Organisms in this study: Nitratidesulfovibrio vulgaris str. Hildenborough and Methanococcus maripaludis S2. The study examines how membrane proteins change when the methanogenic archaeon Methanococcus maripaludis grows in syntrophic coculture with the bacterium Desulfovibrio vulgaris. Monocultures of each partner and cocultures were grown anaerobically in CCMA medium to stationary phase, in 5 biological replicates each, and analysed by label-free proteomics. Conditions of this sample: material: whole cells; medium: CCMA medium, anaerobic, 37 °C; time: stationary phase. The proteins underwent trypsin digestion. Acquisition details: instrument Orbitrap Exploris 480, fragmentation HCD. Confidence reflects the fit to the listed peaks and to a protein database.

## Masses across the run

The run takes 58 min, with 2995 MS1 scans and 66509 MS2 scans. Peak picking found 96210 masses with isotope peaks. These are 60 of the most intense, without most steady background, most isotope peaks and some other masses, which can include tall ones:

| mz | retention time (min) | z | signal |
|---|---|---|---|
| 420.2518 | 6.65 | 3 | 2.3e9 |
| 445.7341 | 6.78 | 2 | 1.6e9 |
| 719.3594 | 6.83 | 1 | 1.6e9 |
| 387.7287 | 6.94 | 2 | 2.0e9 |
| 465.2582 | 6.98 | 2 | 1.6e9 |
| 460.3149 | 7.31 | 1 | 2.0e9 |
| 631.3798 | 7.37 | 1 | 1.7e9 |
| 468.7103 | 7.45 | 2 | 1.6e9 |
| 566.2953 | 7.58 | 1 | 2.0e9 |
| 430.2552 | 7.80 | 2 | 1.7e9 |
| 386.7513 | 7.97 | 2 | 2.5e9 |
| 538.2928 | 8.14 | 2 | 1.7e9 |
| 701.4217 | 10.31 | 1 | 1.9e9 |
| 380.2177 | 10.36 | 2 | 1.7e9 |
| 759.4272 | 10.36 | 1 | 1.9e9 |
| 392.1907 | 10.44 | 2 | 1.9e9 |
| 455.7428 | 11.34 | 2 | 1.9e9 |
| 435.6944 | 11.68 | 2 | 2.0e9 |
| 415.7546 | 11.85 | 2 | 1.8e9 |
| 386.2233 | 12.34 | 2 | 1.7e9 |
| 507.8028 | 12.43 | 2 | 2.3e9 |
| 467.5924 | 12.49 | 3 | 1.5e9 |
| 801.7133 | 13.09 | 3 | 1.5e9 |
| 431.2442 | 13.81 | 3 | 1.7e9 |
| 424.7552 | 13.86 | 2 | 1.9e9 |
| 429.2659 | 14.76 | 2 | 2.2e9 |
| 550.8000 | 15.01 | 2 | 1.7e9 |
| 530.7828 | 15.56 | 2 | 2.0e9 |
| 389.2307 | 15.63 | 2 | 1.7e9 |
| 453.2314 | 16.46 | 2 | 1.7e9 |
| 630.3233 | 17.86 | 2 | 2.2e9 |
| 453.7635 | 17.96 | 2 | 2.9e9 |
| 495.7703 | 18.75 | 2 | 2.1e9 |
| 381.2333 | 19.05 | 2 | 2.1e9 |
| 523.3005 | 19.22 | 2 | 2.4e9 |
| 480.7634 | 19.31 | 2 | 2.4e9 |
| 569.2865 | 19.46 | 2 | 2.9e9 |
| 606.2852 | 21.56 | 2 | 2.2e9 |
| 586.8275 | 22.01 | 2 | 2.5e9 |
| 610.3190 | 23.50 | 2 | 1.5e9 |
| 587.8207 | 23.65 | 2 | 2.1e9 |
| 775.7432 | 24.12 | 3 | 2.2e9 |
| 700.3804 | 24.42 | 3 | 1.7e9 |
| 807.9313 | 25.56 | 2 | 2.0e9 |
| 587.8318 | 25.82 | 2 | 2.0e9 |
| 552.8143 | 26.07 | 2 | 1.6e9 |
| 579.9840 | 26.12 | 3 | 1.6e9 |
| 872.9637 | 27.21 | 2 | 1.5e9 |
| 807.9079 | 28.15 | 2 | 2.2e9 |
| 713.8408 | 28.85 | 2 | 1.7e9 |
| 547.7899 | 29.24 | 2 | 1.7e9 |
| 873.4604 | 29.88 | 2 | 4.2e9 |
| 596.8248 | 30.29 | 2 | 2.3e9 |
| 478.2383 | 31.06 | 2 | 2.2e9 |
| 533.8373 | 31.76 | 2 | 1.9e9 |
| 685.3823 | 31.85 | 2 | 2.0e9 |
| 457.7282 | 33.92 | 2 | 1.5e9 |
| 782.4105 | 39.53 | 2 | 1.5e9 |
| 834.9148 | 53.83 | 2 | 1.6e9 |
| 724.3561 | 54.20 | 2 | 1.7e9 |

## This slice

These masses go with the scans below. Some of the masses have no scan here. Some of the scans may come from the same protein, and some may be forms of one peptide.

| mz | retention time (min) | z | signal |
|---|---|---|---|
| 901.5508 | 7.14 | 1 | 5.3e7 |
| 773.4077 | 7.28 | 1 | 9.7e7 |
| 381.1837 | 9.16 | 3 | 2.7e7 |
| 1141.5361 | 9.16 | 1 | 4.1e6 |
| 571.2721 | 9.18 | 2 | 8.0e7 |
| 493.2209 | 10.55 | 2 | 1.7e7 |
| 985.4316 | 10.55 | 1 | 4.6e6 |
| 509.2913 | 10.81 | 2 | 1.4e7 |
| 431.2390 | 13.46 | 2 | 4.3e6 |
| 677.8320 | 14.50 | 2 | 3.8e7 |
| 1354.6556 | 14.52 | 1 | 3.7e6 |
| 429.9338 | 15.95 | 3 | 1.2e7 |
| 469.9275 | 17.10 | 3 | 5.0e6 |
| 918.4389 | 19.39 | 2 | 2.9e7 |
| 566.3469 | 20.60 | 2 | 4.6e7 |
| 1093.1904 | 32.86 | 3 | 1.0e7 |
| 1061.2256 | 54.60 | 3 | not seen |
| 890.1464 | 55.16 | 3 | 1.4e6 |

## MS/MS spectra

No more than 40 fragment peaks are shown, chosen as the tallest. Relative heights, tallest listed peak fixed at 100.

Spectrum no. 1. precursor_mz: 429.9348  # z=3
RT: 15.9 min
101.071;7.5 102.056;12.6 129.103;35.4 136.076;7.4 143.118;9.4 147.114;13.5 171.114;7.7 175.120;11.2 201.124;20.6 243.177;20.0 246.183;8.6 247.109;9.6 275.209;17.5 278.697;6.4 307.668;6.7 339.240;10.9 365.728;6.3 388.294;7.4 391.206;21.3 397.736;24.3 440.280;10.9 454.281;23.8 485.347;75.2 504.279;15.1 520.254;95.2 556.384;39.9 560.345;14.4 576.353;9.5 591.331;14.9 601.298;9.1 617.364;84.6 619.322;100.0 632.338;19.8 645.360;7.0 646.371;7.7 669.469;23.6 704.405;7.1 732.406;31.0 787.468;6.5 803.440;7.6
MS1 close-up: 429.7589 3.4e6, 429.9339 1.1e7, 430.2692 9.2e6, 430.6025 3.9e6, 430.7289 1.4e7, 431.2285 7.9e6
Suggested sequence: RAYEVLAPLKK (very strong, 99%)
Interpreted peaks:
| m/z | ion |
|---|---|
| 102.056 | immonium E |
| 129.103 | y1-H2O |
| 136.076 | immonium Y |
| 147.114 | y1 |
| 243.177 | y4^2 |
| 275.209 | y2 |
| 278.697 | y5^2 |
| 339.240 | internal PLK |
| 388.294 | y3 |
| 485.347 | y4 |
| 520.254 | b4 |
| 556.384 | y5 |
| 591.331 | a5 |
| 619.322 | b5 |
| 669.469 | y6 |
| 732.406 | b6 |
| 803.440 | b7 |

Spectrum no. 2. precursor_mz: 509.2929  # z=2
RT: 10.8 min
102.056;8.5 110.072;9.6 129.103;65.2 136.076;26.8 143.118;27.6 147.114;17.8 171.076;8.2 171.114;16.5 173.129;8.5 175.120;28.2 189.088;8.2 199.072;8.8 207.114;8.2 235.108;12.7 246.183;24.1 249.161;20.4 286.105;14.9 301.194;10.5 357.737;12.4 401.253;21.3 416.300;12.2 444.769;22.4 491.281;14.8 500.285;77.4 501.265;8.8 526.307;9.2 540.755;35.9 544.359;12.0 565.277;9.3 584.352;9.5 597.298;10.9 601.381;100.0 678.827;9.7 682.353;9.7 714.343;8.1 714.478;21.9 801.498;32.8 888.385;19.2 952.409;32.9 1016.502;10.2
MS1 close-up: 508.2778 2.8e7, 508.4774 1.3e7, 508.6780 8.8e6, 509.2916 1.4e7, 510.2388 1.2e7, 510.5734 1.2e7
Suggested sequence: ESSLGQLKR (very strong, 99%)
Interpreted peaks:
| m/z | ion |
|---|---|
| 102.056 | a1 |
| 143.118 | internal LG-CO |
| 171.114 | internal LG |
| 175.120 | y1 |
| 189.088 | a2 |
| 199.072 | b2-H2O |
| 286.105 | b3-H2O |
| 301.194 | y5^2 |
| 357.737 | y6^2 |
| 401.253 | y7^2 |
| 416.300 | y3 |
| 444.769 | y8^2 |
| 500.285 | precursor-H2O^2 |
| 544.359 | y4 |
| 584.352 | y5-NH3 |
| 601.381 | y5 |
| 801.498 | y7 |

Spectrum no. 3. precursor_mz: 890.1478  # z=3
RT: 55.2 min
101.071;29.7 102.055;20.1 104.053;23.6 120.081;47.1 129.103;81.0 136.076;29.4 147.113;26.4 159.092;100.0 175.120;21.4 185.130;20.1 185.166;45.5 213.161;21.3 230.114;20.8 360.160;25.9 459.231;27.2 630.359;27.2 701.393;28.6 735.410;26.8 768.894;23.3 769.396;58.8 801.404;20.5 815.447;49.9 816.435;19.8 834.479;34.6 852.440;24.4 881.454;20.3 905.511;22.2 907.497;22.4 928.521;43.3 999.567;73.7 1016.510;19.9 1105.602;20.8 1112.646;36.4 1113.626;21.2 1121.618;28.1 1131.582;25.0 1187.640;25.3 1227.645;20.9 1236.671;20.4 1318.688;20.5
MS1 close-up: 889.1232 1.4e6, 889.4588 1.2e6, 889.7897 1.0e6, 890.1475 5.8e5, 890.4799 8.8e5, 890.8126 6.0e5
Suggested sequence: IMDVINDIADQTNLLALNAAIEAAR (strong, 90%)
Interpreted peaks:
| m/z | ion |
|---|---|
| 101.071 | immonium Q |
| 102.055 | immonium E |
| 104.053 | immonium M |
| 175.120 | y1 |
| 360.160 | b3 |
| 459.231 | b4 |
| 630.359 | y6 |
| 701.393 | y7 |
| 815.447 | y8 |
| 928.521 | y9 |
| 999.567 | y10 |
| 1105.602 | y21^2 |
| 1112.646 | y11 |

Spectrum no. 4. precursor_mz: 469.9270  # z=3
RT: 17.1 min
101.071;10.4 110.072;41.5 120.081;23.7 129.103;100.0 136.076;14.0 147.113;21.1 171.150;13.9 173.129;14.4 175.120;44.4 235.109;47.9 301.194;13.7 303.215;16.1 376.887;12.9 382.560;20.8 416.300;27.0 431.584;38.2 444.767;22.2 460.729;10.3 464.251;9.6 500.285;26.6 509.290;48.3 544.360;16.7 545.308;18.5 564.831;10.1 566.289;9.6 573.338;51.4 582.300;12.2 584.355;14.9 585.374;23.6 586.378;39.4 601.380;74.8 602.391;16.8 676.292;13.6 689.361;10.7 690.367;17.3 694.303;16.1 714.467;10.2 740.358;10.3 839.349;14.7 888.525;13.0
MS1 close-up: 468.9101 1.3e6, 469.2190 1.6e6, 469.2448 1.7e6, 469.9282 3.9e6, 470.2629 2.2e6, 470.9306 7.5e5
Compared with scan 2, this peptide measures about 390.19 Da heavier. Shared peaks include that scan's y1, y3, y4, y5, y5^2 and y8^2.
Suggested sequence: DFKESSLGQLKR (very strong, 99%)
Interpreted peaks:
| m/z | ion |
|---|---|
| 101.071 | immonium Q |
| 120.081 | immonium F |
| 175.120 | y1 |
| 235.109 | a2 |
| 301.194 | y5^2 |
| 303.215 | y2 |
| 382.560 | y10^3 |
| 416.300 | y3 |
| 431.584 | y11^3 |
| 444.767 | y8^2 |
| 464.251 | precursor-NH3^3 |
| 500.285 | y9-H2O^2 |
| 509.290 | y9^2 |
| 544.360 | y4 |
| 573.338 | y10^2 |
| 584.355 | y5-NH3 |
| 601.380 | y5 |
| 676.292 | b6-H2O |
| 694.303 | b6 |
| 714.467 | y6 |
| 888.525 | y8 |

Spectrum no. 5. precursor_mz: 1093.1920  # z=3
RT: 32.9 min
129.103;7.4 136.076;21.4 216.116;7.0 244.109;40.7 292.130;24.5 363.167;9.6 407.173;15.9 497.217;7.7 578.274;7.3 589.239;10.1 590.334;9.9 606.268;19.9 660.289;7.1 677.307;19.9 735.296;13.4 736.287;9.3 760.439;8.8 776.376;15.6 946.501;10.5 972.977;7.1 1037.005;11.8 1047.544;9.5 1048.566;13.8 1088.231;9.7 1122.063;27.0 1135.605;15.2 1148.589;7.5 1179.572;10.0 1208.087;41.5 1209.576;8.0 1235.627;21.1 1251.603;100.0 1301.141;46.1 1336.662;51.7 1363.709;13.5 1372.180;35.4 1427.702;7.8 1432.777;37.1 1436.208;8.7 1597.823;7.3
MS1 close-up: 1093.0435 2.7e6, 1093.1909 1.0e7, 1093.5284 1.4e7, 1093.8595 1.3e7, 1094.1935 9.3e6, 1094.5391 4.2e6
Suggested sequence: GWYQAAVSGDGIQMTDAYKSTTGEAVTSAVGR (very strong, 99%)
Interpreted peaks:
| m/z | ion |
|---|---|
| 136.076 | immonium Y |
| 216.116 | a2 |
| 244.109 | b2 |
| 292.130 | internal YQ |
| 363.167 | internal YQA |
| 407.173 | b3 |
| 578.274 | a5 |
| 589.239 | b5-NH3 |
| 590.334 | y6 |
| 606.268 | b5 |
| 660.289 | b6-NH3 |
| 677.307 | b6 |
| 760.439 | y8 |
| 776.376 | b7 |
| 946.501 | y10 |
| 972.977 | y19^2 |
| 1037.005 | y20^2 |
| 1047.544 | y11 |
| 1122.063 | y22^2 |
| 1148.589 | y12 |
| 1179.572 | y23^2 |
| 1208.087 | y24^2 |
| 1235.627 | y13 |
| 1251.603 | y25^2 |
| 1301.141 | y26^2 |
| 1336.662 | y27^2 |
| 1363.709 | y14 |
| 1372.180 | y28^2 |
| 1427.702 | y29-NH3^2 |
| 1436.208 | y29^2 |
| 1597.823 | y16 |

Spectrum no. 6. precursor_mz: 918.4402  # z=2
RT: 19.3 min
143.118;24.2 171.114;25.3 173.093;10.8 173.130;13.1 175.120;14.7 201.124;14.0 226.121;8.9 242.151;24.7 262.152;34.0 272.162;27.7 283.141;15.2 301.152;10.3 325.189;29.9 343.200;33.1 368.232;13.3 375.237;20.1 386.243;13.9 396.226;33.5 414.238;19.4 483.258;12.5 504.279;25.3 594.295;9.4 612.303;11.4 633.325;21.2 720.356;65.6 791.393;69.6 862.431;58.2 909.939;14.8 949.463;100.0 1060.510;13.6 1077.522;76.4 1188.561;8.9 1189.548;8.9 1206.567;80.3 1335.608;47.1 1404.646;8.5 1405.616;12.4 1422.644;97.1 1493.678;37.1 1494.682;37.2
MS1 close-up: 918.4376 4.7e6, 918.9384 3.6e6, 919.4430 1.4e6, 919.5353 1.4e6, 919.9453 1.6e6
Suggested sequence: SIAAASEEQSAASEEISR (very strong, 99%)
Interpreted peaks:
| m/z | ion |
|---|---|
| 173.130 | a2 |
| 175.120 | y1 |
| 201.124 | b2 |
| 262.152 | y2 |
| 272.162 | b3 |
| 301.152 | internal AAAS |
| 325.189 | b4-H2O |
| 343.200 | b4 |
| 375.237 | y3 |
| 386.243 | a5 |
| 396.226 | b5-H2O |
| 414.238 | b5 |
| 483.258 | b6-H2O |
| 504.279 | y4 |
| 612.303 | b7-H2O |
| 633.325 | y5 |
| 720.356 | y6 |
| 791.393 | y7 |
| 862.431 | y8 |
| 949.463 | y9 |
| 1077.522 | y10 |
| 1188.561 | y11-H2O |
| 1189.548 | y11-NH3 |
| 1206.567 | y11 |
| 1335.608 | y12 |
| 1405.616 | y13-NH3 |
| 1422.644 | y13 |
| 1493.678 | y14 |
| 1494.682 | y14 isotope |

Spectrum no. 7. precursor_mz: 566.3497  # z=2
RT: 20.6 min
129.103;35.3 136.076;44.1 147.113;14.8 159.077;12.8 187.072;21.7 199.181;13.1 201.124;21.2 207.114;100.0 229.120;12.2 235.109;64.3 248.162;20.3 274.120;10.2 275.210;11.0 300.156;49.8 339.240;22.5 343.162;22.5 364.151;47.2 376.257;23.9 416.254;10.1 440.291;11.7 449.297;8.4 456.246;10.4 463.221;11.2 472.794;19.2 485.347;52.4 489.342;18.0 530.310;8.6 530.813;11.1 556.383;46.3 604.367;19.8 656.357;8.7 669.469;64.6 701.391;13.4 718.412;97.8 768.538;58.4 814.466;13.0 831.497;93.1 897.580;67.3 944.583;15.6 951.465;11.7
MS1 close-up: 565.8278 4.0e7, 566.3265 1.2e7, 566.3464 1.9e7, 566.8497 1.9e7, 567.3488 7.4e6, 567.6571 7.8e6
Relative to scan 1, this peptide measures about 156.10 Da lighter. The peaks in common include that scan's y1, y2, y4, y5 and y6. Moved by the same mass: scan 1's b4 to 364.151 (b3 here), b5 to 463.221 (b4 here).
Suggested sequence: AYEVLAPLKK (strong, 90%)
Interpreted peaks:
| m/z | ion |
|---|---|
| 129.103 | y1-H2O |
| 136.076 | immonium Y |
| 147.113 | y1 |
| 201.124 | internal EV-CO |
| 207.114 | a2 |
| 229.120 | internal EV |
| 235.109 | b2 |
| 275.210 | y2 |
| 339.240 | internal PLK |
| 364.151 | b3 |
| 376.257 | y7-NH3^2 |
| 440.291 | y8-H2O^2 |
| 449.297 | y8^2 |
| 463.221 | b4 |
| 485.347 | y4 |
| 556.383 | y5 |
| 669.469 | y6 |
| 768.538 | y7 |
| 897.580 | y8 |
Probably co-isolated: ADILNDIKTK, 2+, precursor 565.83. Ions: b2 187.072, y2 248.162, b3 300.156, y4 489.342, y5 604.367, y6 718.412, y7 831.497, y8 944.583

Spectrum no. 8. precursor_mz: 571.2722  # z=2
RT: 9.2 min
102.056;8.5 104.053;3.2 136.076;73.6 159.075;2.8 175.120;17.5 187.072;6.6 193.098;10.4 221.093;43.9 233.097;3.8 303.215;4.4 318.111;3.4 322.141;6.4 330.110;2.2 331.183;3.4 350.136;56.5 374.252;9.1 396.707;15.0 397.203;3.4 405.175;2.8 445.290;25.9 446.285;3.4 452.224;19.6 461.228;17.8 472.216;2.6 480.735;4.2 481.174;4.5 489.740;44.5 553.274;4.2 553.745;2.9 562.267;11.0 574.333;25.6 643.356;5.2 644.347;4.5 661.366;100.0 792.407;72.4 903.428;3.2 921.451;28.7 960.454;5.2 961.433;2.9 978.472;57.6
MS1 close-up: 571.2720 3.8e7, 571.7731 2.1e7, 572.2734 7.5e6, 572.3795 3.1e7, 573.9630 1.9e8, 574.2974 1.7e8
Suggested sequence: YGEMSEAAKR (very strong, 99%)
Interpreted peaks:
| m/z | ion |
|---|---|
| 102.056 | immonium E |
| 104.053 | immonium M |
| 136.076 | immonium Y |
| 159.075 | internal GE-CO |
| 175.120 | y1 |
| 187.072 | internal GE |
| 193.098 | a2 |
| 221.093 | b2 |
| 303.215 | y2 |
| 318.111 | internal GEM |
| 322.141 | a3 |
| 331.183 | y6^2 |
| 350.136 | b3 |
| 374.252 | y3 |
| 396.707 | y7^2 |
| 445.290 | y4 |
| 452.224 | y8-H2O^2 |
| 461.228 | y8^2 |
| 480.735 | y9-H2O^2 |
| 481.174 | b4 |
| 489.740 | y9^2 |
| 562.267 | precursor-H2O^2 |
| 574.333 | y5 |
| 643.356 | y6-H2O |
| 661.366 | y6 |
| 792.407 | y7 |
| 921.451 | y8 |
| 960.454 | y9-H2O |
| 978.472 | y9 |

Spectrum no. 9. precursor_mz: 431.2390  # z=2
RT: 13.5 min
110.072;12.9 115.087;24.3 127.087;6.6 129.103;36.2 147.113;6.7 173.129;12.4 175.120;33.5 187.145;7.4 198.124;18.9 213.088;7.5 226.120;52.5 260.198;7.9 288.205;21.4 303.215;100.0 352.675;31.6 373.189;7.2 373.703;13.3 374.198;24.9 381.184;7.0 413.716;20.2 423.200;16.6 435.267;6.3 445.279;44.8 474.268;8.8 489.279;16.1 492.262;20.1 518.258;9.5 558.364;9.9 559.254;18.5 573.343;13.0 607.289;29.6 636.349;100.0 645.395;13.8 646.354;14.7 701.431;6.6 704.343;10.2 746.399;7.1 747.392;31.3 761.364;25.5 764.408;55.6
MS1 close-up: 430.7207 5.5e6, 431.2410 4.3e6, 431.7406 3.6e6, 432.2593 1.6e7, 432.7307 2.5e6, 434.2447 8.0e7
Compared with scan 2, this peptide measures about 156.11 Da lighter. Shifted by that mass: that scan's y3 to 260.198 (y2 here), y5 to 445.279 (y4 here), y7 to 645.395 (y6 here).
Suggested sequence: ESSLGQLK (strong, 90%)
Interpreted peaks:
| m/z | ion |
|---|---|
| 129.103 | y1-H2O |
| 147.113 | y1 |
| 260.198 | y2 |
| 445.279 | y4 |
| 558.364 | y5 |
| 645.395 | y6 |
Probably co-isolated: VGPDSMVR, 2+, precursor 430.72. Ions: y1 175.120, y4 492.262, y5 607.289, y6 704.343, y7 761.364

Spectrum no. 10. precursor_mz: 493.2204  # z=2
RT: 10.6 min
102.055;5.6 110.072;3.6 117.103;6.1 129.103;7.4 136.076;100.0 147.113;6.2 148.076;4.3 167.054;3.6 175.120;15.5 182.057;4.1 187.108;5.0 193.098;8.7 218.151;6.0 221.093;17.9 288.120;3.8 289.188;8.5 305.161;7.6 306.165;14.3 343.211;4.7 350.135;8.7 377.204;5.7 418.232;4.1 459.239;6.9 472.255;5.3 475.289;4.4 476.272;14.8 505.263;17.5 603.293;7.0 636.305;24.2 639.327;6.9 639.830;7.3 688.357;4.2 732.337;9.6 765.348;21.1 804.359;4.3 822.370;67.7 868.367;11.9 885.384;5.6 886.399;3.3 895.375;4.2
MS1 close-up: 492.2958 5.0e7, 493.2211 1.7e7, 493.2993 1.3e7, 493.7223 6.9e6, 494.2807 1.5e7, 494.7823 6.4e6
Against scan 8, this peptide measures about 156.10 Da lighter. The peaks in common include scan 8's b2 and b3. Moved by the same mass: that scan's y2 to 147.113 (y1 here), y3 to 218.151 (y2 here), y4 to 289.188 (y3 here), y5 to 418.232 (y4 here), y6 to 505.263 (y5 here).
Suggested sequence: YGEMSEAAK (very strong, 99%)
Interpreted peaks:
| m/z | ion |
|---|---|
| 102.055 | immonium E |
| 129.103 | y1-H2O |
| 136.076 | immonium Y |
| 147.113 | y1 |
| 193.098 | a2 |
| 218.151 | y2 |
| 221.093 | b2 |
| 288.120 | internal SEA |
| 289.188 | y3 |
| 350.135 | b3 |
| 418.232 | y4 |
| 505.263 | y5 |
| 636.305 | y6 |
| 765.348 | y7 |
| 804.359 | y8-H2O |
| 822.370 | y8 |

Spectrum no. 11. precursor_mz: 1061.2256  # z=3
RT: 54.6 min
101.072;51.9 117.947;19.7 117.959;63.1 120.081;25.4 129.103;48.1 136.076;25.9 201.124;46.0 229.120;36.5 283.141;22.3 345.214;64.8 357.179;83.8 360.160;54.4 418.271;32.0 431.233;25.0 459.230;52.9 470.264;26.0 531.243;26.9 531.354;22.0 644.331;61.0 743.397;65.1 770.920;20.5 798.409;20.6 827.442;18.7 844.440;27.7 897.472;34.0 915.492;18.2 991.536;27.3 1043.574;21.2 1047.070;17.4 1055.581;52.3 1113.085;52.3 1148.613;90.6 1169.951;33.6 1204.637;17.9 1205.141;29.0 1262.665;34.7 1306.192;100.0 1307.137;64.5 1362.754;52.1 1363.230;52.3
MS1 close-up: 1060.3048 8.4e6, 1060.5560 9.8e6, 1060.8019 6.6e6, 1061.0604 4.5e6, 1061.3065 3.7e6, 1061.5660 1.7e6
Suggested sequence: IMNVISDIADQTNLLALNAAIE(me)AARAGDAGR (very weak, 25%)
Interpreted peaks:
| m/z | ion |
|---|---|
| 101.072 | immonium Q |
| 770.920 | y16^2 |
| 827.442 | y17^2 |
| 844.440 | y9 |
| 991.536 | y20^2 |
| 1047.070 | y21-NH3^2 |
| 1055.581 | y21^2 |
| 1113.085 | y22^2 |
| 1148.613 | y23^2 |
| 1205.141 | y24^2 |
| 1262.665 | y25^2 |
| 1306.192 | y26^2 |

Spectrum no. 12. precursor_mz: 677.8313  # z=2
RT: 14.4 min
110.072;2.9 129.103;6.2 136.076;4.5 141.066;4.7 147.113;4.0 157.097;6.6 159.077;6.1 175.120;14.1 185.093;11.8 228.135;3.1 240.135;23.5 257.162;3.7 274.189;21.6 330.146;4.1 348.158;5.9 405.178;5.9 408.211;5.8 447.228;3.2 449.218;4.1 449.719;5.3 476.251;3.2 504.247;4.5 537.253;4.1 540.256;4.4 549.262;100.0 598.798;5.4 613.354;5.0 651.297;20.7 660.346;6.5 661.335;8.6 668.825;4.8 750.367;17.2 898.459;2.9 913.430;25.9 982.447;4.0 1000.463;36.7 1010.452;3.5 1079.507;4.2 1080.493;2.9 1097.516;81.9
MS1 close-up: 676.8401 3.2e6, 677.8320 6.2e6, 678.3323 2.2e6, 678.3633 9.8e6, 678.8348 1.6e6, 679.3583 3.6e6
Suggested sequence: GTVPSYVNESSSK (very strong, 99%)
Interpreted peaks:
| m/z | ion |
|---|---|
| 129.103 | y1-H2O |
| 136.076 | immonium Y |
| 141.066 | b2-H2O |
| 147.113 | y1 |
| 157.097 | internal PS-CO |
| 159.077 | b2 |
| 185.093 | internal PS |
| 240.135 | b3-H2O |
| 330.146 | internal PSY-H2O |
| 348.158 | internal PSY |
| 408.211 | y4 |
| 447.228 | internal VPSY |
| 537.253 | y5 |
| 540.256 | y10-H2O^2 |
| 549.262 | y10^2 |
| 598.798 | y11^2 |
| 651.297 | y6 |
| 668.825 | precursor-H2O^2 |
| 750.367 | y7 |
| 913.430 | y8 |
| 982.447 | y9-H2O |
| 1000.463 | y9 |
| 1079.507 | y10-H2O |
| 1080.493 | y10-NH3 |
| 1097.516 | y10 |

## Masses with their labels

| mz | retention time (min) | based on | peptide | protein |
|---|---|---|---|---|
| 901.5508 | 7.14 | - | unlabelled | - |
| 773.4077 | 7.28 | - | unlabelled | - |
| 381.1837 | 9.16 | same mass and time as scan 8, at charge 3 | YGEMSEAAKR | Methyl-accepting chemotaxis protein (Q72AY3) |
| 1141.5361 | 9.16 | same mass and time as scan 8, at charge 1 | YGEMSEAAKR | Methyl-accepting chemotaxis protein (Q72AY3) |
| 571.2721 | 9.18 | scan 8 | YGEMSEAAKR | Methyl-accepting chemotaxis protein (Q72AY3) |
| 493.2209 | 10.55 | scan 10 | YGEMSEAAK | Methyl-accepting chemotaxis protein (Q72AY3) |
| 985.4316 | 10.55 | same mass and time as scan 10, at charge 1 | YGEMSEAAK | Methyl-accepting chemotaxis protein (Q72AY3) |
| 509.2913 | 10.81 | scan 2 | ESSLGQLKR | Methyl-accepting chemotaxis protein (Q72AY3) |
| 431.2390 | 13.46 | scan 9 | ESSLGQLK | Methyl-accepting chemotaxis protein (Q72AY3) |
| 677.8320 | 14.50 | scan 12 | GTVPSYVNESSSK | Methyl-accepting chemotaxis protein (Q72AY3) |
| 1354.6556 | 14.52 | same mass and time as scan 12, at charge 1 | GTVPSYVNESSSK | Methyl-accepting chemotaxis protein (Q72AY3) |
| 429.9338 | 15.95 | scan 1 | RAYEVLAPLKK | Methyl-accepting chemotaxis protein (Q72AY3) |
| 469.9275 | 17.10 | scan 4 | DFKESSLGQLKR | Methyl-accepting chemotaxis protein (Q72AY3) |
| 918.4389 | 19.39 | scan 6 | SIAAASEEQSAASEEISR | a variant or close relative of Methyl-accepting chemotaxis protein (Q72AY3) |
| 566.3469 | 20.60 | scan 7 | AYEVLAPLKK | Methyl-accepting chemotaxis protein (Q72AY3) |
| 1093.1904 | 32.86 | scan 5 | GWYQAAVSGDGIQMTDAYKSTTGEAVTSAVGR | Methyl-accepting chemotaxis protein (Q72AY3) |
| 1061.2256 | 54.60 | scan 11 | IMNVISDIADQTNLLALNAAIE(me)AARAGDAGR (only a guess) | a variant or close relative of Methyl-accepting chemotaxis protein (Q72AY3), if the peptide is right |
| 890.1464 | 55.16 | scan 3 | IMDVINDIADQTNLLALNAAIEAAR | a variant or close relative of Methyl-accepting chemotaxis protein (Q72AY3) |

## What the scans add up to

- Scans 1, 2, 3, 4, 5, 6, 7, 8, 9, 10 and 12: 11 peptides of Methyl-accepting chemotaxis protein (DVU_1857, Q72AY3, Nitratidesulfovibrio vulgaris) or of its close relatives. Scan 11 may belong here too.